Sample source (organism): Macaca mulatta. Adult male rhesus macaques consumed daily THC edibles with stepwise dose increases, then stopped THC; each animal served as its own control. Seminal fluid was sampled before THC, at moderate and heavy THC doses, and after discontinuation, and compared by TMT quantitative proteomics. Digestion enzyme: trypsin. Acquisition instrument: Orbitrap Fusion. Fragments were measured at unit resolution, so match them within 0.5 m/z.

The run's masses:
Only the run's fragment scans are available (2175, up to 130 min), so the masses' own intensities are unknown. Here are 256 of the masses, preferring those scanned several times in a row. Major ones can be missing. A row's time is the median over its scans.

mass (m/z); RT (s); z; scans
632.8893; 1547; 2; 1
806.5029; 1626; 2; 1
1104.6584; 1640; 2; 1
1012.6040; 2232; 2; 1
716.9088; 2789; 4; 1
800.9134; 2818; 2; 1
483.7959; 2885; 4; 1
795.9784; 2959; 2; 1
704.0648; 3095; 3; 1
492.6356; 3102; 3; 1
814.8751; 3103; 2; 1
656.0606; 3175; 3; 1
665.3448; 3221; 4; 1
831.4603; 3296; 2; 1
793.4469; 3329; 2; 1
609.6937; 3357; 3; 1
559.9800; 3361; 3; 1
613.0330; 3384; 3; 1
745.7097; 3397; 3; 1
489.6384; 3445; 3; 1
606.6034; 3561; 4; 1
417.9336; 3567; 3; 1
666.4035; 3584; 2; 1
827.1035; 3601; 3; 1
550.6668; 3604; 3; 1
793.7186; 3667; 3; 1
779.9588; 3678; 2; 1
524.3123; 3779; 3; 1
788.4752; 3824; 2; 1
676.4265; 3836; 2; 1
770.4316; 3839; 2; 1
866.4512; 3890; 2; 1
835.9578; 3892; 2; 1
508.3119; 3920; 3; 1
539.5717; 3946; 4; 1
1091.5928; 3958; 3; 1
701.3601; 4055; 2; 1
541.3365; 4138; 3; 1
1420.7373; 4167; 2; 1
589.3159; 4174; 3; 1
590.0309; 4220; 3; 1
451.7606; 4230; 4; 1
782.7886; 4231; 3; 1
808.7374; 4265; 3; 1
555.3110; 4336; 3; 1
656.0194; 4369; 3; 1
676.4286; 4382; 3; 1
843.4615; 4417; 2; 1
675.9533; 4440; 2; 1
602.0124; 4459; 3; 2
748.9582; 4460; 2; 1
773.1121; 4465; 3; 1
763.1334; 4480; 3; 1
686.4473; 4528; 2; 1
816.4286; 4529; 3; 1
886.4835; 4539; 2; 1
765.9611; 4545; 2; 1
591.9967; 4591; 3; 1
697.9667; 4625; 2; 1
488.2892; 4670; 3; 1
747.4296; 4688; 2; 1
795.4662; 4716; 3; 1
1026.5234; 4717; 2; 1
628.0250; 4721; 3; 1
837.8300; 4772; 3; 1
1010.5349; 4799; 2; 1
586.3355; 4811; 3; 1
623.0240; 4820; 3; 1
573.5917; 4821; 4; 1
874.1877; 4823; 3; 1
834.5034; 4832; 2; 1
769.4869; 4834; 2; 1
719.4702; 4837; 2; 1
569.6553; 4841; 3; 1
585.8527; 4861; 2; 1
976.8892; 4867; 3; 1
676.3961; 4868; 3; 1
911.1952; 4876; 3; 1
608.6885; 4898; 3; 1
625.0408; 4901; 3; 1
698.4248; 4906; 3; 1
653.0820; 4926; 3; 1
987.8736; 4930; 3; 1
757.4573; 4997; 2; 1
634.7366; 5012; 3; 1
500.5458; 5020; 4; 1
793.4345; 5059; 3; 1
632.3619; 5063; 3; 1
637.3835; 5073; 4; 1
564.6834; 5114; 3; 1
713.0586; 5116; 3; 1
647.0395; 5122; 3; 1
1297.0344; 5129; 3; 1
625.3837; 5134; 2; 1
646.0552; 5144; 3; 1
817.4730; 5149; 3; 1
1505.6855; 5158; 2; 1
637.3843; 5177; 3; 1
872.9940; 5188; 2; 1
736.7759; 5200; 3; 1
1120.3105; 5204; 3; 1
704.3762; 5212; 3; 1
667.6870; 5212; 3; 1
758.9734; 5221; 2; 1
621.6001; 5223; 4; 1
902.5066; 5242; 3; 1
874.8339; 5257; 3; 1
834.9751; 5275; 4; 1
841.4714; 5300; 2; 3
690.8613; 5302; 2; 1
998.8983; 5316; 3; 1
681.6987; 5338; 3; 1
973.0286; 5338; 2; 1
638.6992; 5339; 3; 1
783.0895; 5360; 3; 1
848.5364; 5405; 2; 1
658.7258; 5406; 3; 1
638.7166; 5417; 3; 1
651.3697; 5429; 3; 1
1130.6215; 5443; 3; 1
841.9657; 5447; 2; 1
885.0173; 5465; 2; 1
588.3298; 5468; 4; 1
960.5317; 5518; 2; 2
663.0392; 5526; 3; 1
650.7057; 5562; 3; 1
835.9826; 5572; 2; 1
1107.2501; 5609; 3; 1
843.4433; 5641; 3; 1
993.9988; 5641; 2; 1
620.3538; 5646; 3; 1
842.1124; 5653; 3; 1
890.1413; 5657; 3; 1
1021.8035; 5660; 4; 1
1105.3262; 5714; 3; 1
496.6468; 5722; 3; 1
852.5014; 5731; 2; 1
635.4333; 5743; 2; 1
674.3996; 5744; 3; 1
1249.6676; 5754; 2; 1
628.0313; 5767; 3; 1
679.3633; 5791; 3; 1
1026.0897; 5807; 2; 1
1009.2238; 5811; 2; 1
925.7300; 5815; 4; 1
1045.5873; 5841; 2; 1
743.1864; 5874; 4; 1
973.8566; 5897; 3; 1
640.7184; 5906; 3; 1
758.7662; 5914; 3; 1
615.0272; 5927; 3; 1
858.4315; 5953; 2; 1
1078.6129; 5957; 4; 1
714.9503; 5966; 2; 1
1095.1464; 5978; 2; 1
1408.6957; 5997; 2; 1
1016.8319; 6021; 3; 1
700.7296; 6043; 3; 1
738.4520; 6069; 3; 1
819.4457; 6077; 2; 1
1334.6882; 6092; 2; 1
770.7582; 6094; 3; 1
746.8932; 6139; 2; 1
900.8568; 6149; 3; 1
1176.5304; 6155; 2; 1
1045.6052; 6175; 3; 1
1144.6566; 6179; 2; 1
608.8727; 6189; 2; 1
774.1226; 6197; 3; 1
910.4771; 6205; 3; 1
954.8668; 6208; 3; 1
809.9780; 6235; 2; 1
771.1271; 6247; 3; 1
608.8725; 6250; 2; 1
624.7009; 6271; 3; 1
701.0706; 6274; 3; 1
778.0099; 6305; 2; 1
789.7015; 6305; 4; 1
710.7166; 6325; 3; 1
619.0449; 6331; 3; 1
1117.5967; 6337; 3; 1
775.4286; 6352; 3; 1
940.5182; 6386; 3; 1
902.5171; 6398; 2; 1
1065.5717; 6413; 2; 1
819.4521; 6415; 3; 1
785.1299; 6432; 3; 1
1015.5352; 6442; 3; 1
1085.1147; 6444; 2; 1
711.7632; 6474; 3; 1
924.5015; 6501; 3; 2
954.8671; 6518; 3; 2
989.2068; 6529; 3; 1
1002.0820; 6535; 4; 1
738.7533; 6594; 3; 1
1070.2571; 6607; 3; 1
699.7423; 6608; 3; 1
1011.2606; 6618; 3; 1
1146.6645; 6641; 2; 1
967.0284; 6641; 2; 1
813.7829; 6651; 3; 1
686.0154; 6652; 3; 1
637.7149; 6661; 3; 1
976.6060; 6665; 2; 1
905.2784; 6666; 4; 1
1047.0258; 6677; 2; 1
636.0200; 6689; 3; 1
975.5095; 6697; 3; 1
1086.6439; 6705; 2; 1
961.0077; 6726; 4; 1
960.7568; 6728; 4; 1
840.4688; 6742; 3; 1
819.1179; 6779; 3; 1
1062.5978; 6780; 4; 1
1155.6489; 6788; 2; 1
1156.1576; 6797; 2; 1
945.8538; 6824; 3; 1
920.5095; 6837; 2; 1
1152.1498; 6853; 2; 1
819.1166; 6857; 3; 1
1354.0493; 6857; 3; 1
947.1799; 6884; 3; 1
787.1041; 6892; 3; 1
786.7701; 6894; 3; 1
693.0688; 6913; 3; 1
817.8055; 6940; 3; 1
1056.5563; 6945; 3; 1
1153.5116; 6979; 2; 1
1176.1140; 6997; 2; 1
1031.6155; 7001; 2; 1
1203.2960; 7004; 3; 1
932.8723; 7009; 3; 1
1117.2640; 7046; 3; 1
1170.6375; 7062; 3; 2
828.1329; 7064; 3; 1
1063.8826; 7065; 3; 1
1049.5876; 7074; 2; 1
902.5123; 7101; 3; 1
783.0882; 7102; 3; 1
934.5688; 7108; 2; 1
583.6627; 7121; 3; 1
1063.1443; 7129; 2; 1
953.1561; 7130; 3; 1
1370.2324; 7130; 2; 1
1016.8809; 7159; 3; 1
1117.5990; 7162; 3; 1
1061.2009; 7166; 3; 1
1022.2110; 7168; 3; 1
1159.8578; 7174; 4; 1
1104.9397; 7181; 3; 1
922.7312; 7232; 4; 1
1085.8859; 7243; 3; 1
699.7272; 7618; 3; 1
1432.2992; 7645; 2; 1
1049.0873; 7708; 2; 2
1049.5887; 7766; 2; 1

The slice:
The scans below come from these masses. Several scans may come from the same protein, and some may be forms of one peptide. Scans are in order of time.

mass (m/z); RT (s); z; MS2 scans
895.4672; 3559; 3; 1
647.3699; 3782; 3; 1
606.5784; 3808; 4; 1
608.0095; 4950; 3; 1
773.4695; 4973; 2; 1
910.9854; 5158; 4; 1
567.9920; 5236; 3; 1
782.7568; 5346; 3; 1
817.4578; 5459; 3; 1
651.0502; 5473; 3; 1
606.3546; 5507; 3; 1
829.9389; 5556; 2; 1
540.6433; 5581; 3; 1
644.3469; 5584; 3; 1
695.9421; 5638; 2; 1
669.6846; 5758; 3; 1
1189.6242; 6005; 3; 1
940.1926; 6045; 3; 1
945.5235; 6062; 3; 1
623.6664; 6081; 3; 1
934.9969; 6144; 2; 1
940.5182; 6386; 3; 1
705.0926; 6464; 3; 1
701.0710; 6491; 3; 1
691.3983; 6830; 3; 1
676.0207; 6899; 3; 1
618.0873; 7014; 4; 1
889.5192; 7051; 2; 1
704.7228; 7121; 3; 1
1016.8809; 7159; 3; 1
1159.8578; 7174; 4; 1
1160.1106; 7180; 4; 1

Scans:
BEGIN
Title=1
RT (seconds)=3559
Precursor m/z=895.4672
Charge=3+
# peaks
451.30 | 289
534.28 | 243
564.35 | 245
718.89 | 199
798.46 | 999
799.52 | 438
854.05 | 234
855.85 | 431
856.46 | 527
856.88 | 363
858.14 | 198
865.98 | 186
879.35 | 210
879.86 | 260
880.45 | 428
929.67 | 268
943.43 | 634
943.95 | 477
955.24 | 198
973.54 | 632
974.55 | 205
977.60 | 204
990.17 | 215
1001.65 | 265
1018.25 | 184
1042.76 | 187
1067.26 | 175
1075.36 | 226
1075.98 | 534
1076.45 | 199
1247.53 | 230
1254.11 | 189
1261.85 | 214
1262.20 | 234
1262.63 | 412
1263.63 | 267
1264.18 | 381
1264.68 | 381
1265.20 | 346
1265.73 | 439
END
Top candidate: no confident match

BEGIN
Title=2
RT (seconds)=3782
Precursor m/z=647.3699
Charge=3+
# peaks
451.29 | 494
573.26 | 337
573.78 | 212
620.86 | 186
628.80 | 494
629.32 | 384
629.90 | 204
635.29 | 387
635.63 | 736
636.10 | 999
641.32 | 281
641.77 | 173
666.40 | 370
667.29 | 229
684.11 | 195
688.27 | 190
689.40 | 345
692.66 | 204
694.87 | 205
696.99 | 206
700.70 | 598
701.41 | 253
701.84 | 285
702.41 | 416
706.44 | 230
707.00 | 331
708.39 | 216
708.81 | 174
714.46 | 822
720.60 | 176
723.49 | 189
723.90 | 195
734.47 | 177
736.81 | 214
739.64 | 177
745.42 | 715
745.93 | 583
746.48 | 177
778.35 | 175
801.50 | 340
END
Top candidate: [+304.2071]-NVALVAGDTENTK[+304.2071]
ID confidence: probable, 90%
Competing matches: n/a
Source protein: Extracellular matrix protein 1 (ECM1, A0A5K1UPK1)
Fragment assignments: 745.42 = b12 2+, 451.29 = y1, 702.41 = b4, 666.40 = y3, 801.50 = b5, 573.26 = b9 2+, 694.87 = b11 2+

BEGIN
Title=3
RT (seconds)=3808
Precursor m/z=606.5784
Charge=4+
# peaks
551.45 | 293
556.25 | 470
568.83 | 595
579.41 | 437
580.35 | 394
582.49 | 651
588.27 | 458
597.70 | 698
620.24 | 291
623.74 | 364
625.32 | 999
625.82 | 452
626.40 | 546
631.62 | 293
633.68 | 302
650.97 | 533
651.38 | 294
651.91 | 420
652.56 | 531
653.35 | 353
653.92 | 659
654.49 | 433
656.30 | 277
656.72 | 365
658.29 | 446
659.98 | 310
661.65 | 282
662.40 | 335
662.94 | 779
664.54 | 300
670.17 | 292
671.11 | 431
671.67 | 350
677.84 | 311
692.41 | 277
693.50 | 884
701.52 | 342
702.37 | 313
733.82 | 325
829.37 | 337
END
Top candidate: [+304.2071]-K[+304.2071]VNWIGC[+57.0215]QGSEPHFR
ID confidence: secure, 98%
Competing matches: n/a
Source protein: Sulfhydryl oxidase (QSOX1, H9YYW9)
Fragment assignments: 556.25 = y4, 829.37 = y7

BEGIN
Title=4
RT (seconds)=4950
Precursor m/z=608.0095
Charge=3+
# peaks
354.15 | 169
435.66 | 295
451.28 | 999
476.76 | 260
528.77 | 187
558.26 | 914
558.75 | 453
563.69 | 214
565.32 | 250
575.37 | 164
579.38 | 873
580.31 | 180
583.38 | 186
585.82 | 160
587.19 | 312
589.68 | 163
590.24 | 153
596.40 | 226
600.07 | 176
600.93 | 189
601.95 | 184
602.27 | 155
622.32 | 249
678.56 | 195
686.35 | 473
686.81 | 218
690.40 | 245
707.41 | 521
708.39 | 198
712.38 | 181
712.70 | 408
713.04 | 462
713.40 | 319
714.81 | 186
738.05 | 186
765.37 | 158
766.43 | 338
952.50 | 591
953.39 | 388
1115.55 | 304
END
Top candidate: [+304.2071]-NYLAWYQQK[+304.2071]
ID confidence: secure, 99%
Competing matches: n/a
Source protein: Immunoglobulin kappa variable 4-1 (F7HU19)
Fragment assignments: 451.28 = y1, 558.26 = b6 2+, 579.38 = y2, 952.50 = b5, 707.41 = y3, 686.35 = b8 2+, 953.39 = b5 iso1, 766.43 = b4, 1115.55 = b6, 435.66 = y4 2+, 476.76 = b5 2+, 565.32 = b2-NH3, 622.32 = b7 2+, 690.40 = y3-NH3, 708.39 = y3 iso1, 528.77 = y5 2+, 580.31 = y2 iso1, 354.15 = y3 2+, 602.27 = p-H2O 3+

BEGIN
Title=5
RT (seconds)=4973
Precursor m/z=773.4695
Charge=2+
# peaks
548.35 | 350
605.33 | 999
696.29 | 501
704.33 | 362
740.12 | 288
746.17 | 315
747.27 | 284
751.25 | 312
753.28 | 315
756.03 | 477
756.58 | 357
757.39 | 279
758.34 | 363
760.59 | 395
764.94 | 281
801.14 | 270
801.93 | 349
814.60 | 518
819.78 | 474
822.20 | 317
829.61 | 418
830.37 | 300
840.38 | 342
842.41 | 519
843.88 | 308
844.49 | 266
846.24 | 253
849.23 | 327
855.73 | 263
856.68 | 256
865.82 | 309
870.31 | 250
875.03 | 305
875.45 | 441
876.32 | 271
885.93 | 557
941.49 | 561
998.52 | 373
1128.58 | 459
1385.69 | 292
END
Top candidate: [+304.2071]-IFNYVGPK[+304.2071]
ID confidence: secure, 98%
Competing matches: n/a
Source protein: CUB domain-containing protein (EGK_20136, F7EM39)
Fragment assignments: 605.33 = y3, 941.49 = b5, 842.41 = b4, 1128.58 = y7, 998.52 = b6, 704.33 = y4, 548.35 = y2

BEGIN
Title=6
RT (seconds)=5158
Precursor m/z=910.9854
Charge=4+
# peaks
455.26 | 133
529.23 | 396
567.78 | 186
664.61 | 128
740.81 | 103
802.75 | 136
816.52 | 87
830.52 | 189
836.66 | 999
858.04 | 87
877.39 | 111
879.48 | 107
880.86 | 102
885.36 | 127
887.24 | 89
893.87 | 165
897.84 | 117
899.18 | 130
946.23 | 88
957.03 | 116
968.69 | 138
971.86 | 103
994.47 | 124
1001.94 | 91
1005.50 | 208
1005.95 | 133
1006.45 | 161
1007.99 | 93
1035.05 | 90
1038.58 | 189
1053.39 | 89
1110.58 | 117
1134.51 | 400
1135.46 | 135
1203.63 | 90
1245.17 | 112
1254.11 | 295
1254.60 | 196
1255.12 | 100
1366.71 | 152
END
Top candidate: [+304.2071]-HK[+304.2071]DFC[+57.0215]NNLVTTAPLWTPQPPADPGSLR
ID confidence: uncertain, 60%
Competing matches: n/a
Source protein: CD177 molecule (CD177, F7H098), if the peptide is right
Fragment assignments: 836.66 = b16 3+, 1134.51 = y11, 529.23 = y5, 1254.11 = b16 2+, 1005.50 = b12 2+, 567.78 = y11 2+, 1366.71 = b18 2+, 1135.46 = y11 iso1, 455.26 = y9 2+, 1110.58 = b14 2+, 1203.63 = b15 2+, 816.52 = y15 2+

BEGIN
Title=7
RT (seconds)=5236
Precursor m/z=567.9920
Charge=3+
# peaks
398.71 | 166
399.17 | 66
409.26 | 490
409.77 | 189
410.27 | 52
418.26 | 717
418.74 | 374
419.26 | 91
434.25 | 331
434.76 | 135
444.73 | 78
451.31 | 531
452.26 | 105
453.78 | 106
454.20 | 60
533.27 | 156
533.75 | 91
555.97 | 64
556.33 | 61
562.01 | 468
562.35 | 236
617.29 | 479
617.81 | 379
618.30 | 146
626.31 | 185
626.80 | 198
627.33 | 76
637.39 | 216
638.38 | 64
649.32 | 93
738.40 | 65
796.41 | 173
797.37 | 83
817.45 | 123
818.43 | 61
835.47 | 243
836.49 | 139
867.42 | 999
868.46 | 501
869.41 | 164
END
Top candidate: [+304.2071]-C[+57.0215]IAFAPTWK[+304.2071]
ID confidence: secure, 99%
Competing matches: n/a
Source protein: Sulfhydryl oxidase (QSOX1, H9YYW9)
Fragment assignments: 867.42 = b5, 418.26 = y4 2+, 451.31 = y1, 868.46 = b5 iso1, 617.29 = b8-H2O 2+, 562.01 = p-H2O 3+, 434.25 = b5 2+, 835.47 = y4, 637.39 = y2, 626.80 = b8 2+, 796.41 = b4, 398.71 = b4 2+, 533.27 = b7 2+, 836.49 = y4 iso1, 817.45 = y4-H2O, 453.78 = y5 2+, 452.26 = y1 iso1, 649.32 = b3, 797.37 = b4 iso1, 444.73 = y5-H2O 2+, 738.40 = y3, 638.38 = y2 iso1

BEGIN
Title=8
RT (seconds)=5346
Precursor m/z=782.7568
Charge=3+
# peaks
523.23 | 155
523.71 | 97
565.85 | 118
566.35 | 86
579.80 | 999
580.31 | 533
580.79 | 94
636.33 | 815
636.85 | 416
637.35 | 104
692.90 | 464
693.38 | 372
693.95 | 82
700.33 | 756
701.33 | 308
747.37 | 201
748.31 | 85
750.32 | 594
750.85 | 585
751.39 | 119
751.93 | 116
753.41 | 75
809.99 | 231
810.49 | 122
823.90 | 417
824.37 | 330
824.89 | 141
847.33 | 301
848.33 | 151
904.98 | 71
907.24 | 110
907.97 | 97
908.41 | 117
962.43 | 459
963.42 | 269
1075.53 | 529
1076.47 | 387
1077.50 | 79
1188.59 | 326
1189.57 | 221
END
Top candidate: [+304.2071]-AHFSPSNIILDFPAAGSAAR
ID confidence: probable, 90%
Competing matches: n/a
Source protein: Sulfhydryl oxidase (QSOX1, H9YYW9)
Fragment assignments: 579.80 = b8 2+, 636.33 = b9 2+, 700.33 = y8, 750.32 = b11 2+, 1075.53 = y11, 692.90 = b10 2+, 962.43 = y10, 823.90 = b12 2+, 1076.47 = y11 iso1, 1188.59 = y12, 701.33 = y8 iso1, 847.33 = y9, 963.42 = y10 iso1, 1189.57 = y12 iso1, 747.37 = b4, 523.23 = b7 2+, 848.33 = y9 iso1, 907.97 = b14 2+, 748.31 = b4 iso1

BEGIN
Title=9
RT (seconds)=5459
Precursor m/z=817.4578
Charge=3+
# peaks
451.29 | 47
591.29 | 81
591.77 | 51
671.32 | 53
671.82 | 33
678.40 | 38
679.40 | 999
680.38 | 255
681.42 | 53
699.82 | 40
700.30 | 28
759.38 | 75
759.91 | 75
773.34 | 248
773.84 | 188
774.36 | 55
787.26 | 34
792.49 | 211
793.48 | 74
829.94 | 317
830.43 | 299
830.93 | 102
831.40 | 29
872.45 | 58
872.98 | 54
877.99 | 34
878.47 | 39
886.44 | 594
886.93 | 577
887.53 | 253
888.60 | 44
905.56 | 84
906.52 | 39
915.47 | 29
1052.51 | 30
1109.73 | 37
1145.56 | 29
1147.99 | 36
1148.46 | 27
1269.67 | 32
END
Top candidate: [+304.2071]-IIGVNNHEC[+57.0215]GFLLPMK[+304.2071]
ID confidence: secure, 99%
Competing matches: n/a
Source protein: Carboxylic ester hydrolase (CES5A, F7AIM4)
Fragment assignments: 679.40 = y3, 886.44 = b13 2+, 829.94 = b12 2+, 680.38 = y3 iso1, 773.34 = b11 2+, 792.49 = y4, 905.56 = y5, 591.29 = b8 2+, 793.48 = y4 iso1, 671.32 = b9 2+, 451.29 = y1, 906.52 = y5 iso1, 1109.73 = y7, 1269.67 = y8, 915.47 = b6

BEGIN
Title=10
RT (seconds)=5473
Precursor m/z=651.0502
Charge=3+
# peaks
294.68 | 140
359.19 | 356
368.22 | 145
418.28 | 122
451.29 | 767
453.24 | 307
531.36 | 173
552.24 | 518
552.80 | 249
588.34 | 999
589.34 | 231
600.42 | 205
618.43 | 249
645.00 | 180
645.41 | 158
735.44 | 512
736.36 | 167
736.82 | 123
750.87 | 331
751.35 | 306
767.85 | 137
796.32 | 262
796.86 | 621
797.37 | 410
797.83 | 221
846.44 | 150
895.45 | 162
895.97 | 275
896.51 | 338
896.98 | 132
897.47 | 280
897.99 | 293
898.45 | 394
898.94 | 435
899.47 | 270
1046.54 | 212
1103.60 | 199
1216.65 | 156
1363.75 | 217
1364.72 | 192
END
Top candidate: [+304.2071]-ILSPMAEGLFHK[+304.2071]
ID confidence: secure, 99%
Competing matches: n/a
Source protein: Carboxylic ester hydrolase (CES5A, F7AIM4)
Fragment assignments: 588.34 = y2, 451.29 = y1, 552.24 = b8 2+, 735.44 = y3, 750.87 = b11 2+, 453.24 = y5 2+, 618.43 = b3, 589.34 = y2 iso1, 1363.75 = b10, 1046.54 = b7, 600.42 = b3-H2O, 1103.60 = b8, 1364.72 = b10 iso1, 645.00 = p-H2O 3+, 531.36 = b2, 736.36 = y3 iso1, 1216.65 = b9, 846.44 = b5, 368.22 = y3 2+, 294.68 = y2 2+, 767.85 = y11 2+, 418.28 = b1

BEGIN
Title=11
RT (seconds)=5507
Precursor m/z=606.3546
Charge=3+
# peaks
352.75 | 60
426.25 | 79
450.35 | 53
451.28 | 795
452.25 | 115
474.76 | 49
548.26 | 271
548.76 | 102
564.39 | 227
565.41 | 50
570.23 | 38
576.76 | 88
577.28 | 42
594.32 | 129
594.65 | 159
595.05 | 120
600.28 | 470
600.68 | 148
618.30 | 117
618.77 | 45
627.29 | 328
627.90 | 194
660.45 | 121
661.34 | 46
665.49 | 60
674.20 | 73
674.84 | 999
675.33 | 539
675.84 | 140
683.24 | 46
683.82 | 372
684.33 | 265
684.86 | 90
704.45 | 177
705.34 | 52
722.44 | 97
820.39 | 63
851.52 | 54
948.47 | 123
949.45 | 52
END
Top candidate: [+304.2071]-ELLC[+57.0215]QFGTLK[+304.2071]
ID confidence: secure, 99%
Competing matches: n/a
Source protein: CD177 molecule (CD177, F7H098)
Fragment assignments: 674.84 = b9-H2O 2+, 451.28 = y1, 600.28 = p-H2O 3+, 683.82 = b9 2+, 627.29 = b8 2+, 548.26 = b6 2+, 564.39 = y2, 704.45 = y4-H2O, 948.47 = b5, 660.45 = b3, 618.30 = b8-H2O 2+, 452.25 = y1 iso1, 722.44 = y4, 576.76 = b7 2+, 426.25 = y5-H2O 2+, 820.39 = b4, 665.49 = y3, 851.52 = y5-H2O, 949.45 = b5 iso1, 705.34 = y4-H2O iso1, 565.41 = y2 iso1, 474.76 = b5 2+, 661.34 = b3 iso1

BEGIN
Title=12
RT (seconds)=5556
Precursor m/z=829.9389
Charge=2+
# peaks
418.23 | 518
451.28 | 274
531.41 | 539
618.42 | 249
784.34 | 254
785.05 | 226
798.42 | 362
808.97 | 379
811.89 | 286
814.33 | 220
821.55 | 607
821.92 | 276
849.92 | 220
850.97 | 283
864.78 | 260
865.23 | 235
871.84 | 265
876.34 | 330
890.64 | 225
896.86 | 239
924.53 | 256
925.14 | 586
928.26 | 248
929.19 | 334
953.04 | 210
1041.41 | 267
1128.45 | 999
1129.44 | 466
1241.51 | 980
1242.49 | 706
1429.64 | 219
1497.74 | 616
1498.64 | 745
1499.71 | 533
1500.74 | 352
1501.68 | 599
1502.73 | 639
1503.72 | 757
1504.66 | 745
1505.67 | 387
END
Top candidate: [+304.2071]-LISLNMNFC[+57.0215]SR
ID confidence: secure, 99%
Competing matches: n/a
Source protein: Sphingomyelin phosphodiesterase (SMPD1, F7C9N4)
Fragment assignments: 1128.45 = y9, 1241.51 = y10, 1242.49 = y10 iso1, 531.41 = b2, 418.23 = b1, 1129.44 = y9 iso1, 821.92 = p-NH3 2+, 1041.41 = y8, 618.42 = b3, 928.26 = y7, 814.33 = y6

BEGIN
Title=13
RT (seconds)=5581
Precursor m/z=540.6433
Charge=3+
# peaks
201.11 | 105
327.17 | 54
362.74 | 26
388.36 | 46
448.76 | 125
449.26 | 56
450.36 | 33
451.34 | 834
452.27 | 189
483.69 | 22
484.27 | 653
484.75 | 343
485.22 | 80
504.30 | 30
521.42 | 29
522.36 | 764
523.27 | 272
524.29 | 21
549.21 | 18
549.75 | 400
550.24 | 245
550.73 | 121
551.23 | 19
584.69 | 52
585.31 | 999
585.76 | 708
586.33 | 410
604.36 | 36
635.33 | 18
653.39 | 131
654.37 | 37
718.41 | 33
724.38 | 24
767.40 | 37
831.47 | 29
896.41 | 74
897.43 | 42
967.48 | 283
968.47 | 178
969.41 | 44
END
Top candidate: [+304.2071]-WLYEAMAK[+304.2071]
ID confidence: secure, 99%
Competing matches: n/a
Source protein: Sphingomyelin phosphodiesterase (SMPD1, F7C9N4)
Fragment assignments: 585.31 = b7 2+, 451.34 = y1, 522.36 = y2, 484.27 = b5 2+, 549.75 = b6 2+, 967.48 = b5, 523.27 = y2 iso1, 452.27 = y1 iso1, 968.47 = b5 iso1, 653.39 = y3, 448.76 = b4 2+, 896.41 = b4, 327.17 = y3 2+, 897.43 = b4 iso1, 654.37 = y3 iso1, 767.40 = b3, 604.36 = b2, 504.30 = y2-H2O, 362.74 = y4 2+, 724.38 = y4, 635.33 = y3-H2O

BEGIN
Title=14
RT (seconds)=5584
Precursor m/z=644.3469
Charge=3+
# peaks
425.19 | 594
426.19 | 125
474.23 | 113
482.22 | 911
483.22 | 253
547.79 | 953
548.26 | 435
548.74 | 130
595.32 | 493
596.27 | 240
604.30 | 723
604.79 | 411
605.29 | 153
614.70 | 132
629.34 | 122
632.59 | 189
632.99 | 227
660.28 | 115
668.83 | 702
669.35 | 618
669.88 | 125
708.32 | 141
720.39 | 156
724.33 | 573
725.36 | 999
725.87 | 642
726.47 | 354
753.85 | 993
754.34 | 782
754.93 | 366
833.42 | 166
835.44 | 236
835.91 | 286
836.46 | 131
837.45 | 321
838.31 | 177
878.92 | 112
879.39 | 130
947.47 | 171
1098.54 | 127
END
Top candidate: [+304.2071]-QGETLNFLEIGYSR
ID confidence: secure, 99%
Competing matches: n/a
Source protein: Extracellular matrix protein 1 (ECM1, A0A5K1UPK1)
Fragment assignments: 725.36 = b10 2+, 753.85 = b11 2+, 547.79 = b7 2+, 482.22 = y4, 604.30 = b8 2+, 668.83 = b9 2+, 425.19 = y3, 724.33 = y6, 595.32 = y5, 837.45 = y7, 835.91 = b12 2+, 483.22 = y4 iso1, 596.27 = y5 iso1, 838.31 = y7 iso1, 947.47 = b6, 833.42 = b5, 720.39 = b4, 879.39 = b13 2+, 1098.54 = y9, 426.19 = y3 iso1, 474.23 = b6 2+

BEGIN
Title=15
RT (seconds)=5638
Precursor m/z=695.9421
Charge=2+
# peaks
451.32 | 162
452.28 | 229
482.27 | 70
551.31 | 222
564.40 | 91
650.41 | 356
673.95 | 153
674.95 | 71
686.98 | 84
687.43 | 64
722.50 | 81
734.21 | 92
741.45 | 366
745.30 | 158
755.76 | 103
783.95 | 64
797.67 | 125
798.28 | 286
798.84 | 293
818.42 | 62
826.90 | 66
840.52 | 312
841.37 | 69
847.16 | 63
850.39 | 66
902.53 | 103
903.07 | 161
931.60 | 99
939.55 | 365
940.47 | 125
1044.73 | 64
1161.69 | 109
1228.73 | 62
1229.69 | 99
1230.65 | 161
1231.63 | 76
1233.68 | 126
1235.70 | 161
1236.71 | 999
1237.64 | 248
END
Top candidate: [+304.2071]-FVVPALITAR
ID confidence: secure, 99%
Competing matches: n/a
Source protein: Carboxylic ester hydrolase (CES5A, F7AIM4)
Fragment assignments: 741.45 = y7, 939.55 = y9, 650.41 = b3, 840.52 = y8, 452.28 = b1, 551.31 = b2, 940.47 = y9 iso1, 931.60 = b6, 686.98 = p-H2O 2+, 841.37 = y8 iso1, 1044.73 = b7, 818.42 = b5

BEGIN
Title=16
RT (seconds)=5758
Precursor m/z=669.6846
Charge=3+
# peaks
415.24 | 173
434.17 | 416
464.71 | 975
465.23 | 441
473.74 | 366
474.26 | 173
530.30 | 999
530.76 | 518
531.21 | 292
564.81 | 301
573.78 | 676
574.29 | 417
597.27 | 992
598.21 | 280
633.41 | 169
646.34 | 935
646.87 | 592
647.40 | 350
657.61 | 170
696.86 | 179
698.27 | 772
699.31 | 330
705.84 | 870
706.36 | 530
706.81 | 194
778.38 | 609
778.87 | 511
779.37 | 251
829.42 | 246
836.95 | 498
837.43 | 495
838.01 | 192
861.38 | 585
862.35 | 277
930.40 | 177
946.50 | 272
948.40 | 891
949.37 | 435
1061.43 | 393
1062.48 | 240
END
Top candidate: [+304.2071]-MGPGLSVLSYTYVC[+57.0215]R
ID confidence: secure, 99%
Competing matches: n/a
Source protein: CD177 molecule (CD177, F7H098)
Fragment assignments: 530.30 = b8 2+, 597.27 = y4, 464.71 = b7-H2O 2+, 646.34 = b10-H2O 2+, 948.40 = y7, 705.84 = b11 2+, 698.27 = y5, 573.78 = b9 2+, 861.38 = y6, 836.95 = b13 2+, 465.23 = a2, 949.37 = y7 iso1, 434.17 = y3, 1061.43 = y8, 473.74 = b7 2+, 699.31 = y5 iso1, 564.81 = b9-H2O 2+, 598.21 = y4 iso1, 862.35 = y6 iso1, 946.50 = b7, 829.42 = b6-H2O, 1062.48 = y8 iso1, 696.86 = b11-H2O 2+, 930.40 = y7-H2O

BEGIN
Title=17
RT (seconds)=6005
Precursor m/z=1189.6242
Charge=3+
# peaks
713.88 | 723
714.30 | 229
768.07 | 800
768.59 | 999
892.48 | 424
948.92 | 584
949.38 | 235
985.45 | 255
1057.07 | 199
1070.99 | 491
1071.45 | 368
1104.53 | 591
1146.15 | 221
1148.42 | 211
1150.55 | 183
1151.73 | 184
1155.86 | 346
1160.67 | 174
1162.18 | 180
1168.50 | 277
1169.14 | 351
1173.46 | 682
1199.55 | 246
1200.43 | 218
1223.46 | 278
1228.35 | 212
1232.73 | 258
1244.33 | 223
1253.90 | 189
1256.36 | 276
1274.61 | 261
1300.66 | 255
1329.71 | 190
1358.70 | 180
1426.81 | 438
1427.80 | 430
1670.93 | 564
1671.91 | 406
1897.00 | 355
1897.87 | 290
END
Top candidate: [+304.2071]-AC[+57.0215]PSHQPDISSGLELPFPPGAPTLDNIK[+304.2071]
ID confidence: probable, 90%
Competing matches: n/a
Source protein: Extracellular matrix protein 1 (ECM1, A0A5K1UPK1)
Fragment assignments: 713.88 = y11 2+, 1104.53 = y7, 948.92 = b15 2+, 1670.93 = y13, 1070.99 = b17 2+, 1426.81 = y11, 1427.80 = y11 iso1, 892.48 = y14 2+ or b14 2+, 1671.91 = y13 iso1, 1897.00 = b15, 1897.87 = b15 iso1, 1168.50 = b19 2+, 1232.73 = y9, 985.45 = b6, 1329.71 = y10

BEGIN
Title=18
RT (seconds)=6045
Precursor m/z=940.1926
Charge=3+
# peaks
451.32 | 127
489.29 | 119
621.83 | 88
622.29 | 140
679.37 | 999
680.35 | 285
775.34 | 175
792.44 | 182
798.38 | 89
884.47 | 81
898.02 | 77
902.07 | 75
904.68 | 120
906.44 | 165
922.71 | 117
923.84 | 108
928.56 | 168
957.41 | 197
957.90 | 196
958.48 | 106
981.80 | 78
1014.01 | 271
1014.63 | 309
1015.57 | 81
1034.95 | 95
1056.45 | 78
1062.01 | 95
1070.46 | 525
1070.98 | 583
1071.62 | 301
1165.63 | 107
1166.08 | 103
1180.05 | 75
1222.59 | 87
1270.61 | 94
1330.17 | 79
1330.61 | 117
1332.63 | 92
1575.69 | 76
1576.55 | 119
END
Against scan 9, this peptide measures about 368.20 Da heavier. The peaks in common include that scan's y1, y3 and y4. Moved by the same mass, divided by the ion's charge: that scan's b11 2+ to 957.41 (b15 2+ here), b12 2+ to 1014.01 (b16 2+ here), b13 2+ to 1070.98 (b17 2+ here).
Top candidate: [+304.2071]-AIPSIIGVNNHEC[+57.0215]GFLLPMK[+304.2071]
ID confidence: probable, 90%
Competing matches: n/a
Source protein: Carboxylic ester hydrolase (CES5A, F7AIM4)
Fragment assignments: 679.37 = y3, 1070.98 = b17 2+, 680.35 = y3 iso1, 1014.01 = b16 2+, 957.41 = b15 2+, 792.44 = y4, 775.34 = b12 2+ or y4-NH3, 928.56 = a7, 451.32 = y1, 489.29 = b2, 1165.63 = y18 2+, 1062.01 = b17-NH3 2+ or b17-H2O 2+, 621.83 = y13 3+, 1222.59 = y19 2+

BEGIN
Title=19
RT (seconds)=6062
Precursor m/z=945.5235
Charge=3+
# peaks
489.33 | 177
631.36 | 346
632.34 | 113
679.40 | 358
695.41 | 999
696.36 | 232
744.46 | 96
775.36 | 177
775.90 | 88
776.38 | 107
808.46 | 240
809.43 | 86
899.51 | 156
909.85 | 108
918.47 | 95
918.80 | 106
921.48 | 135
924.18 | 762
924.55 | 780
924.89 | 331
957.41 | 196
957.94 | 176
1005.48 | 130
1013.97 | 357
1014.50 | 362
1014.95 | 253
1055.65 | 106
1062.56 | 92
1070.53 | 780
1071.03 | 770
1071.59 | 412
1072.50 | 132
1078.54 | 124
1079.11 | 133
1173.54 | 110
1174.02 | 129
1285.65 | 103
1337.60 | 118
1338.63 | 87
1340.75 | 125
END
Against scan 18, the neutral mass is about 15.99 Da heavier. Shared peaks include that scan's b2, b15 2+, b16 2+ and b17 2+. Shifted by that mass, divided by the ion's charge: that scan's y3 to 695.41, y4 to 808.46, y18 2+ to 1174.02.
Top candidate: [+304.2071]-AIPSIIGVNNHEC[+57.0215]GFLLPM[+15.9949]K[+304.2071]
ID confidence: probable, 90%
Competing matches: n/a
Source protein: Carboxylic ester hydrolase (CES5A, F7AIM4)
Fragment assignments: 695.41 = y3, 1070.53 = b17 2+, 1014.50 = b16 2+, 808.46 = y4, 696.36 = y3 iso1, 957.41 = b15 2+, 489.33 = b2, 775.36 = b12 2+, 899.51 = b6, 921.48 = y5, 1005.48 = b16-NH3 2+ or b16-H2O 2+, 1174.02 = y18 2+, 1055.65 = b8, 1285.65 = y8, 809.43 = y4 iso1

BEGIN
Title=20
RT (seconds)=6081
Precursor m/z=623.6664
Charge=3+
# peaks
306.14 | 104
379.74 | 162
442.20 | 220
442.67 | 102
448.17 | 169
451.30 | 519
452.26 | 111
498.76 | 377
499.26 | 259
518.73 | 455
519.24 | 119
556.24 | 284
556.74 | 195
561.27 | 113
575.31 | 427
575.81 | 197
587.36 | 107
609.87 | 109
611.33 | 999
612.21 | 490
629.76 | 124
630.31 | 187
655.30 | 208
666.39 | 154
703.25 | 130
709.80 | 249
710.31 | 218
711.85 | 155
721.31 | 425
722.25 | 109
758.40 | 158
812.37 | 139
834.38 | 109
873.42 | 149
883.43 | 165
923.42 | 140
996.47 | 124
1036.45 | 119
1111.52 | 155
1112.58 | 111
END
Top candidate: [+304.2071]-SFSWALDFC[+57.0215]K[+304.2071]
ID confidence: favoured, 70%
Competing matches: [+304.2071]-FSSWALDFC[+57.0215]K[+304.2071], outside chance, 20%
Source protein: a variant or close relative of Fucosyltransferase (A0A5F7ZJX0), if the peptide is right
Fragment assignments (first sequence): 611.33 = y2, 451.30 = y1, 612.21 = y2 iso1, 498.76 = b6 2+, 556.24 = b7 2+, 709.80 = b9 2+, 442.20 = b5 2+, 630.31 = b8 2+, 883.43 = b5, 379.74 = y3 2+, 758.40 = y3, 1111.52 = b7, 873.42 = y4, 812.37 = b4, 996.47 = b6, 1112.58 = b7 iso1, 452.26 = y1 iso1, 306.14 = y2 2+

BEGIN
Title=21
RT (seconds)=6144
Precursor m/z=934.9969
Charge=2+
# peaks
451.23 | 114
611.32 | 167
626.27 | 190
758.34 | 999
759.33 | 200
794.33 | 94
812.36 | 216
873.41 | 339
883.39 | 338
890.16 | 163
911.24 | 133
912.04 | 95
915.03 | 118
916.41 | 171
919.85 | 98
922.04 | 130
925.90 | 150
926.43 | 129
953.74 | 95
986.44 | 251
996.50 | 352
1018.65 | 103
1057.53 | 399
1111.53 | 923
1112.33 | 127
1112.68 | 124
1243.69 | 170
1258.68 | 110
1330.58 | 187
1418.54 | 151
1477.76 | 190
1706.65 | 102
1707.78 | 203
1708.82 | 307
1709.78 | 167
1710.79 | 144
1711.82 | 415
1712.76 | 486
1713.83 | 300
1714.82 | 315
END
Top candidate: [+304.2071]-SFSWALDFC[+57.0215]K[+304.2071]
ID confidence: probable, 85%
Competing matches: [+304.2071]-FSSWALDFC[+57.0215]K[+304.2071], outside chance, 15%
Source protein: a variant or close relative of Fucosyltransferase (A0A5F7ZJX0)
Fragment assignments (first sequence): 758.34 = y3, 1111.53 = b7, 1057.53 = y6, 996.50 = b6, 873.41 = y4, 883.39 = b5, 986.44 = y5, 812.36 = b4, 759.33 = y3 iso1, 626.27 = b3, 1477.76 = y9, 1330.58 = y8, 1243.69 = y7, 611.32 = y2, 1418.54 = b9, 925.90 = p-H2O 2+, 1112.33 = b7 iso1, 451.23 = y1, 1258.68 = b8, 794.33 = b4-H2O

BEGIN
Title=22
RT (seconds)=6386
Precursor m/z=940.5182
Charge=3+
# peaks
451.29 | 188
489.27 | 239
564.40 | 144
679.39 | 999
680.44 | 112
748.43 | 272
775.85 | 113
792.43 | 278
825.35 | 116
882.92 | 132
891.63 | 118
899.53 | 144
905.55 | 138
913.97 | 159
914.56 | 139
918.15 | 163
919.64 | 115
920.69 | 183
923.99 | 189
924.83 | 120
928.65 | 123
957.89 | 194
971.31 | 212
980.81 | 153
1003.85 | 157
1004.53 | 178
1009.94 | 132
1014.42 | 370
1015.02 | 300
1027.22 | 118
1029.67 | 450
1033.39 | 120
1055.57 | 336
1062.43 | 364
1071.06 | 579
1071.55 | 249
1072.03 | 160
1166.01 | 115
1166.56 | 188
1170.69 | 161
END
Against scan 18, this peptide measures about 0.98 Da heavier. Shared peaks include that scan's b2, b15 2+, b16 2+, b17 2+, y1, y3 and y4.
Top candidate: [+304.2071]-AIPSIIGVN[+0.9840]NHEC[+57.0215]GFLLPMK[+304.2071]
ID confidence: probable, 85%
Competing matches: n/a
Source protein: Carboxylic ester hydrolase (CES5A, F7AIM4)
Fragment assignments: 679.39 = y3, 1071.06 = b17 2+, 1014.42 = b16 2+, 1055.57 = b8, 792.43 = y4, 489.27 = b2, 957.89 = b15 2+, 451.29 = y1, 1166.56 = y18 2+, 1170.69 = b9, 899.53 = b6, 905.55 = y5, 882.92 = y12 2+, 825.35 = y11 2+, 775.85 = b12 2+, 680.44 = y3 iso1

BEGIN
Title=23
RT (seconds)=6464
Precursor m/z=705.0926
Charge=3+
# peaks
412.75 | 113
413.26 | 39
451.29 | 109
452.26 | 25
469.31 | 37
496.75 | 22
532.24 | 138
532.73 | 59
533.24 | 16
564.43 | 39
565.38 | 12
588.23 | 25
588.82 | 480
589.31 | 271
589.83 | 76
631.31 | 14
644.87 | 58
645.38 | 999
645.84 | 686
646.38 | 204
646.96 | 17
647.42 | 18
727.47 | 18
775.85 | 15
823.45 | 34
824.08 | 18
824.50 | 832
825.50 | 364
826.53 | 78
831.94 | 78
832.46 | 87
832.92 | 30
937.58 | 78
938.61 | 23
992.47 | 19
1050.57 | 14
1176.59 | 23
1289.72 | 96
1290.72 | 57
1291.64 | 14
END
Top candidate: [+304.2071]-AIMESGVAIIPYLK[+304.2071]
ID confidence: secure, 99%
Competing matches: n/a
Source protein: Carboxylic ester hydrolase (CES5A, F7AIM4)
Fragment assignments: 645.38 = b10 2+, 824.50 = y4, 588.82 = b9 2+, 825.50 = y4 iso1, 532.24 = b8 2+, 412.75 = y4 2+, 451.29 = y1, 1289.72 = b10, 832.46 = b13 2+, 937.58 = y5, 1290.72 = b10 iso1, 564.43 = y2, 469.31 = y5 2+, 452.26 = y1 iso1, 1176.59 = b9, 938.61 = y5 iso1, 496.75 = b7 2+, 992.47 = b7, 727.47 = y3, 565.38 = y2 iso1

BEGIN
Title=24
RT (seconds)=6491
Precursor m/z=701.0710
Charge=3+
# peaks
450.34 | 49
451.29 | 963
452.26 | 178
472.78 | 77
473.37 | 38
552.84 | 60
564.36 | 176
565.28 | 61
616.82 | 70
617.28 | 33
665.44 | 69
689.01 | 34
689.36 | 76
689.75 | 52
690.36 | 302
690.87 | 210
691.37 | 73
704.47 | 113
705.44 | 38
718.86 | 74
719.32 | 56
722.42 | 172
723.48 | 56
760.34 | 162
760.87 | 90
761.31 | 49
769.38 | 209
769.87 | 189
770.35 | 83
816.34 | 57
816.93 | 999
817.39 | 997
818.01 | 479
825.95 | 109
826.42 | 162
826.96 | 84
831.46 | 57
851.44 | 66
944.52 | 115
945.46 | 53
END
Compared with scan 11, this peptide measures about 284.15 Da heavier. Shared peaks include that scan's y1, y2, y3 and y4. Moved by the same mass, divided by the ion's charge: scan 11's b3 to 944.52 (b6 here), b5 2+ to 616.82 (b8 2+ here), b6 2+ to 690.36 (b9 2+ here), b7 2+ to 718.86 (b10 2+ here), b8 2+ to 769.38 (b11 2+ here).
Top candidate: [+304.2071]-GVQELLC[+57.0215]QFGTLK[+304.2071]
ID confidence: secure, 99%
Competing matches: n/a
Source protein: CD177 molecule (CD177, F7H098)
Fragment assignments: 816.93 = b12-H2O 2+, 451.29 = y1, 690.36 = b9 2+, 769.38 = b11 2+, 452.26 = y1 iso1, 564.36 = y2, 722.42 = y4, 826.42 = b12 2+, 760.34 = b11-H2O 2+, 944.52 = b6, 704.47 = y4-H2O, 472.78 = b6 2+, 718.86 = b10 2+, 616.82 = b8 2+, 665.44 = y3, 851.44 = y5-H2O, 565.28 = y2 iso1, 552.84 = b7 2+, 831.46 = b5, 723.48 = y4 iso1, 945.46 = b6 iso1

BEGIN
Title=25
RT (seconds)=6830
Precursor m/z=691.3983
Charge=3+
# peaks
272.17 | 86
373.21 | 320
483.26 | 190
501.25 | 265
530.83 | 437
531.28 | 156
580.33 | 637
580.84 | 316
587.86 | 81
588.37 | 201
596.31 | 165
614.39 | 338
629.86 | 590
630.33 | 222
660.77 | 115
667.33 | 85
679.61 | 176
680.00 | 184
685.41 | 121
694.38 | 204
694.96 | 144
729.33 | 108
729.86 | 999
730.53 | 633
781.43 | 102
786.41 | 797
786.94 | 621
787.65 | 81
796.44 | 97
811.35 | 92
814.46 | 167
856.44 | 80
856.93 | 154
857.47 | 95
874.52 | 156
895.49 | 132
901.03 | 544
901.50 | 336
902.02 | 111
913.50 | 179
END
Top candidate: [+304.2071]-ALVSAQWVVEALQTPR
ID confidence: secure, 99%
Competing matches: n/a
Source protein: Sulfurtransferase (MPST, H9FUM1)
Fragment assignments: 729.86 = b11 2+, 786.41 = b12 2+, 580.33 = b8 2+, 629.86 = b9 2+, 901.03 = b14 2+, 614.39 = y5, 373.21 = y3, 501.25 = y4, 694.38 = b10 2+, 588.37 = b3, 483.26 = y4-H2O, 913.50 = y8, 814.46 = y7, 596.31 = y5-H2O, 874.52 = b6, 895.49 = y8-H2O, 685.41 = y6, 796.44 = y7-H2O, 857.47 = b6-NH3, 272.17 = y2, 667.33 = y6-H2O, 856.44 = b6-H2O

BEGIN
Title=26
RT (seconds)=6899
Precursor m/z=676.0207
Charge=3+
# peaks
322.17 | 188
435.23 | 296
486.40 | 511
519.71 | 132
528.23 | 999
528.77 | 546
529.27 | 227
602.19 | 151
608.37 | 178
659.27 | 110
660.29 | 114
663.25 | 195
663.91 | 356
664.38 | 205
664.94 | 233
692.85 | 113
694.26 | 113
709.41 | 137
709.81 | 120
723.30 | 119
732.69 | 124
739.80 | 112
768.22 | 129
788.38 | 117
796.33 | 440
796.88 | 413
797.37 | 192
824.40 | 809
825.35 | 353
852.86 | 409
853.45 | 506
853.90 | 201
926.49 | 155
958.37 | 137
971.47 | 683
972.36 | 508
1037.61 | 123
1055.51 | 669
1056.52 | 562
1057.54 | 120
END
Top candidate: [+304.2071]-FGVTDFPSC[+57.0215]YLLFR
ID confidence: secure, 99%
Competing matches: n/a
Source protein: Sulfhydryl oxidase (QSOX1, H9YYW9)
Fragment assignments: 528.23 = y8 2+, 824.40 = b5, 971.47 = b6, 1055.51 = y8, 1056.52 = y8 iso1, 486.40 = b6 2+, 972.36 = b6 iso1, 796.33 = b11 2+, 852.86 = b12 2+, 825.35 = b5 iso1, 435.23 = y3, 322.17 = y2, 608.37 = b3, 926.49 = b13 2+, 602.19 = y9 2+, 958.37 = y7, 709.41 = b4, 709.81 = y11 2+, 788.38 = y13 2+, 739.80 = b10 2+, 659.27 = y10 2+

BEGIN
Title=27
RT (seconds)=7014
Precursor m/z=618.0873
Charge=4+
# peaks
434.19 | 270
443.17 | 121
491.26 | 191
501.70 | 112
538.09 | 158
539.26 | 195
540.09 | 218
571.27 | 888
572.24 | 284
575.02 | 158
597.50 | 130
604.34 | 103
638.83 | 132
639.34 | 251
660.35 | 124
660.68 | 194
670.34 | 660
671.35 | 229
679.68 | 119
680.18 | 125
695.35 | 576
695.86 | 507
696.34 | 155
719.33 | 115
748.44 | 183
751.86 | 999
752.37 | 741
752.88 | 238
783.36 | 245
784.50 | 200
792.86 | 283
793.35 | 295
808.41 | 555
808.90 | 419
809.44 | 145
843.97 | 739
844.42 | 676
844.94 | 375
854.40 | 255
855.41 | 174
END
Top candidate: [+304.2071]-GELSGHFEDLLLAIVHC[+57.0215]VR
ID confidence: secure, 99%
Competing matches: n/a
Source protein: Annexin (ANXA3, F6Z8Y2)
Fragment assignments: 751.86 = b11 2+, 571.27 = y4, 843.97 = b13 2+, 670.34 = y5, 695.35 = b10 2+, 808.41 = b12 2+, 572.24 = y4 iso1, 792.86 = y13 2+, 434.19 = y3, 854.40 = y7, 783.36 = y6, 671.35 = y5 iso1, 491.26 = b2, 748.44 = b5, 855.41 = y7 iso1, 638.83 = b9 2+, 597.50 = y10 2+, 443.17 = b6 2+, 719.33 = y12 2+, 604.34 = b3

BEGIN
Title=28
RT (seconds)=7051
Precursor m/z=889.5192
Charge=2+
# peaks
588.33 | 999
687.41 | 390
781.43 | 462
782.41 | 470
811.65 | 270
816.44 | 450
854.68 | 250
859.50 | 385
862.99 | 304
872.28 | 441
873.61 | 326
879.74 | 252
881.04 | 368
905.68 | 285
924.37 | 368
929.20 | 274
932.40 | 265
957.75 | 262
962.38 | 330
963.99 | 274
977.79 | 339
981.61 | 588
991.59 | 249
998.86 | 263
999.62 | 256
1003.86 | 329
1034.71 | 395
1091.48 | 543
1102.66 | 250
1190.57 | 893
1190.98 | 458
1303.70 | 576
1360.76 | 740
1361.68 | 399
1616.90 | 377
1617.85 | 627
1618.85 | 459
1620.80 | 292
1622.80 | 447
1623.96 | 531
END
Top candidate: [+304.2071]-LGLVEFNILWNR
ID confidence: secure, 99%
Competing matches: n/a
Source protein: Calpain-1 catalytic subunit (EGK_06019, G7NCF4)
Fragment assignments: 588.33 = b3 or y4, 1190.57 = y9, 1360.76 = y11, 1303.70 = y10, 1091.48 = y8, 816.44 = b5, 1361.68 = y11 iso1, 687.41 = b4, 962.38 = y7

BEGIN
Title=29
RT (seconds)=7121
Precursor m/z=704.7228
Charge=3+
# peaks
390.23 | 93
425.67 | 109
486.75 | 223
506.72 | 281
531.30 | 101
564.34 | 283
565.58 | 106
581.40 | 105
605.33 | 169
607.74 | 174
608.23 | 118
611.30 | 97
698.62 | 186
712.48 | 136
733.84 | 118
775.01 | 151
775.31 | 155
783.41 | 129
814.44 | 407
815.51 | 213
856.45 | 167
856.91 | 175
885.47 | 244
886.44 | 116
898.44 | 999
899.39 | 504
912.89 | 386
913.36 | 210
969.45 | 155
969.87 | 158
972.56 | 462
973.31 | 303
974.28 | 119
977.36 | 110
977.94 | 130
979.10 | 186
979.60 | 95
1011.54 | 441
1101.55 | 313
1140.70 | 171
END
Top candidate: [+304.2071]-IYMADLESALHYILR
ID confidence: secure, 99%
Competing matches: n/a
Source protein: Sulfhydryl oxidase (QSOX1, H9YYW9)
Fragment assignments: 898.44 = b5, 899.39 = b5 iso1, 972.56 = y8, 1011.54 = b6, 814.44 = y6, 912.89 = b13 2+, 1101.55 = y9, 564.34 = y4, 885.47 = y7, 486.75 = y8 2+, 815.51 = y6 iso1, 856.91 = b12 2+, 607.74 = y10 2+, 1140.70 = b7, 605.33 = b8-H2O 2+, 969.45 = b14 2+, 775.01 = b11 2+, 712.48 = b3, 783.41 = b4, 886.44 = y7 iso1, 581.40 = b2, 390.23 = a1

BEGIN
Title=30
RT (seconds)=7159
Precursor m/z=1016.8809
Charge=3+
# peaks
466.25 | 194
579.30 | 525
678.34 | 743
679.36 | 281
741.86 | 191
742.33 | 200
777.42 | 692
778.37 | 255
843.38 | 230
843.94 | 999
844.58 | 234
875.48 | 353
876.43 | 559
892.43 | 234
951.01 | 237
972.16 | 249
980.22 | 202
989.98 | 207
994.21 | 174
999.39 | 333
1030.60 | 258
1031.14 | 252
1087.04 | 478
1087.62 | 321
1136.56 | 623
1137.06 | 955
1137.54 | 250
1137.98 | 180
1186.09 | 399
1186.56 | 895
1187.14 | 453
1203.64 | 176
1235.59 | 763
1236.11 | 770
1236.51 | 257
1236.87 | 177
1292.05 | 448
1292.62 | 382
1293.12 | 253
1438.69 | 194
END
Top candidate: [+304.2071]-TGSASIFDGSALAAYEDVLVVVIQYR
ID confidence: probable, 90%
Competing matches: n/a
Source protein: Carboxylic ester hydrolase (CES5A, F7AIM4)
Fragment assignments: 1137.06 = b20 2+, 1186.56 = b21 2+, 1236.11 = b22 2+, 678.34 = y5, 777.42 = y6, 876.43 = y7, 579.30 = y4, 1087.04 = b19 2+, 1292.05 = b23 2+, 679.36 = y5 iso1, 1030.60 = b18 2+, 778.37 = y6 iso1, 972.16 = b17-H2O 2+, 742.33 = b13 2+, 466.25 = y3, 1203.64 = y10

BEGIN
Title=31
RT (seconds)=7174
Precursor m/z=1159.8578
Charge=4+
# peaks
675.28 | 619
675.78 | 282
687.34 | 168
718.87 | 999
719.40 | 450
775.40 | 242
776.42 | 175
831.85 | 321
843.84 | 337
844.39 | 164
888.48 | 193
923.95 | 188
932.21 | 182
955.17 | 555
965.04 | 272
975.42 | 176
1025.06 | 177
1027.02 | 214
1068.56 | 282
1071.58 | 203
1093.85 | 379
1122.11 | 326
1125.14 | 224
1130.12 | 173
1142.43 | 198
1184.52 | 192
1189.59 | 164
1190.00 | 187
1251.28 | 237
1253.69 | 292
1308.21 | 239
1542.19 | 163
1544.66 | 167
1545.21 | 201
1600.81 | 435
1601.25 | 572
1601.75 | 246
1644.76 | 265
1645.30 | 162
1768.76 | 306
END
Top candidate: [+304.2071]-NIEFFGGDPSSVTIFGESAGAISVSSLILSPM[+15.9949]AEGLFHK[+304.2071]
ID confidence: probable, 90%
Competing matches: n/a
Source protein: Carboxylic ester hydrolase (CES5A, F7AIM4)
Fragment assignments: 718.87 = y10 2+, 675.28 = y9 2+, 1601.25 = b29 2+, 831.85 = y12 2+, 1768.76 = b14, 1253.69 = a9, 1068.56 = y17 2+, 1644.76 = b30 2+ or y12-H2O, 775.40 = y11 2+, 1251.28 = b22 2+, 1125.14 = y18 2+, 888.48 = y5-NH3 or y13 2+, 1184.52 = b8, 1190.00 = y32 3+, 932.21 = y14 2+, 1025.06 = y16 2+, 1544.66 = b28 2+, 1189.59 = y20 2+, 1542.19 = y27 2+

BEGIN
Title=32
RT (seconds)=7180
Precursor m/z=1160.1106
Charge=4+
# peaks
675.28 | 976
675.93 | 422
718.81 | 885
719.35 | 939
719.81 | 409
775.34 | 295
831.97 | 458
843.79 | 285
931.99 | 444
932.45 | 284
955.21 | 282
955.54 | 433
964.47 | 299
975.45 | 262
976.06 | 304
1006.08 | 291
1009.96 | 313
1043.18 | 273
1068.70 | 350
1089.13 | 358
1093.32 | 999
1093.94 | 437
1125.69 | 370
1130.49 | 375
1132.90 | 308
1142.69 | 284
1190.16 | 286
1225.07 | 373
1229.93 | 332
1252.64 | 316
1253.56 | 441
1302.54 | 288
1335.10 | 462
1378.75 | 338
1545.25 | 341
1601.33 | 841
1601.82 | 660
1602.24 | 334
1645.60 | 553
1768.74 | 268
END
Top candidate: [+304.2071]-NIEFFGGDPSSVTIFGESAGAISVSSLILSPM[+15.9949]AEGLFHK[+304.2071] isolated at M+1
ID confidence: probable, 85%
Competing matches: n/a
Source protein: Carboxylic ester hydrolase (CES5A, F7AIM4)
Fragment assignments: 1601.33 = b29 2+, 831.97 = y12 2+, 931.99 = y14 2+, 955.54 = b5, 1130.49 = b19 2+, 1225.07 = y21 2+, 1068.70 = y17 2+, 1378.75 = b25-H2O 2+, 1252.64 = y8, 775.34 = y11 2+, 1190.16 = y32 3+, 1768.74 = b14, 975.45 = y15 2+

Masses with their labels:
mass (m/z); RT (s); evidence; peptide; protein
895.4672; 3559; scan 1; unlabelled; -
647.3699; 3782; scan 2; [+304.2071]-NVALVAGDTENTK[+304.2071]; ECM1
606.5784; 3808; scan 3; [+304.2071]-K[+304.2071]VNWIGC[+57.0215]QGSEPHFR; QSOX1
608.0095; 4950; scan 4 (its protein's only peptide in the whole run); [+304.2071]-NYLAWYQQK[+304.2071]; Immunoglobulin kappa variable 4-1 (F7HU19) (rests on one peptide)
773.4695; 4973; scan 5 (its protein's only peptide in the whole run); [+304.2071]-IFNYVGPK[+304.2071]; CUB domain-containing protein (F7EM39) (rests on one peptide)
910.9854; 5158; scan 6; [+304.2071]-HK[+304.2071]DFC[+57.0215]NNLVTTAPLWTPQPPADPGSLR (uncertain); CD177, if the peptide is right
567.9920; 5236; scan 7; [+304.2071]-C[+57.0215]IAFAPTWK[+304.2071]; QSOX1
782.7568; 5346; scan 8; [+304.2071]-AHFSPSNIILDFPAAGSAAR; QSOX1
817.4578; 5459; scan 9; [+304.2071]-IIGVNNHEC[+57.0215]GFLLPMK[+304.2071]; CES5A
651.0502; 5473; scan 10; [+304.2071]-ILSPMAEGLFHK[+304.2071]; CES5A
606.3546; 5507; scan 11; [+304.2071]-ELLC[+57.0215]QFGTLK[+304.2071]; CD177
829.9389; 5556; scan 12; [+304.2071]-LISLNMNFC[+57.0215]SR; SMPD1
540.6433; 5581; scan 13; [+304.2071]-WLYEAMAK[+304.2071]; SMPD1
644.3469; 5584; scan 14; [+304.2071]-QGETLNFLEIGYSR; ECM1
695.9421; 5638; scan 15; [+304.2071]-FVVPALITAR; CES5A
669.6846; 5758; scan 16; [+304.2071]-MGPGLSVLSYTYVC[+57.0215]R; CD177
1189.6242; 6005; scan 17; [+304.2071]-AC[+57.0215]PSHQPDISSGLELPFPPGAPTLDNIK[+304.2071]; ECM1
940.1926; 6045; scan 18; [+304.2071]-AIPSIIGVNNHEC[+57.0215]GFLLPMK[+304.2071]; CES5A
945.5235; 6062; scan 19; [+304.2071]-AIPSIIGVNNHEC[+57.0215]GFLLPM[+15.9949]K[+304.2071]; CES5A
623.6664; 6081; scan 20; [+304.2071]-SFSWALDFC[+57.0215]K[+304.2071] (uncertain); a variant or close relative of Fucosyltransferase (A0A5F7ZJX0), if the peptide is right
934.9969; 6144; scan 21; [+304.2071]-SFSWALDFC[+57.0215]K[+304.2071]; a variant or close relative of Fucosyltransferase (A0A5F7ZJX0)
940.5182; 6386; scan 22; [+304.2071]-AIPSIIGVN[+0.9840]NHEC[+57.0215]GFLLPMK[+304.2071]; CES5A
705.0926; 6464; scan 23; [+304.2071]-AIMESGVAIIPYLK[+304.2071]; CES5A
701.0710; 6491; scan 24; [+304.2071]-GVQELLC[+57.0215]QFGTLK[+304.2071]; CD177
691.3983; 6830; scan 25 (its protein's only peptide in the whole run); [+304.2071]-ALVSAQWVVEALQTPR; MPST (rests on one peptide)
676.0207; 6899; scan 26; [+304.2071]-FGVTDFPSC[+57.0215]YLLFR; QSOX1
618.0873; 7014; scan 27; [+304.2071]-GELSGHFEDLLLAIVHC[+57.0215]VR; ANXA3
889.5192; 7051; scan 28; [+304.2071]-LGLVEFNILWNR; Calpain-1 catalytic subunit (G7NCF4)
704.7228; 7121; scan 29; [+304.2071]-IYMADLESALHYILR; QSOX1
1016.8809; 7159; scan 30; [+304.2071]-TGSASIFDGSALAAYEDVLVVVIQYR; CES5A
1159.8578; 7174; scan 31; [+304.2071]-NIEFFGGDPSSVTIFGESAGAISVSSLILSPM[+15.9949]AEGLFHK[+304.2071]; CES5A
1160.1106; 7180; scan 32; [+304.2071]-NIEFFGGDPSSVTIFGESAGAISVSSLILSPM[+15.9949]AEGLFHK[+304.2071] isolated at M+1; CES5A

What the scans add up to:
- Scans 2, 14 and 17: 3 peptides of Extracellular matrix protein 1 (ECM1, A0A5K1UPK1). These scans cover residues 233-246, 310-337 and 533-545 of its 567 residues.
- Scans 3, 7, 8, 26 and 29: 5 peptides of Sulfhydryl oxidase (QSOX1, H9YYW9). These scans cover residues 73-81, 229-242, 299-313, 387-401 and 533-552 of its 747 residues.
- Scans 9, 10, 15, 18, 19, 22, 23, 30, 31 and 32: 7 peptides of Carboxylic ester hydrolase (CES5A, F7AIM4). These scans cover residues 179-204, 237-289, 362-381 and 440-449 of its 604 residues.
- Scans 11, 16 and 24: 3 peptides of CD177 molecule (CD177, F7H098). These scans cover residues 115-129 and 231-243 of its 424 residues. Scan 6 may belong here too.
- Scans 12 and 13: 2 peptides of Sphingomyelin phosphodiesterase (SMPD1, F7C9N4). These scans cover residues 340-347 and 377-387 of its 629 residues.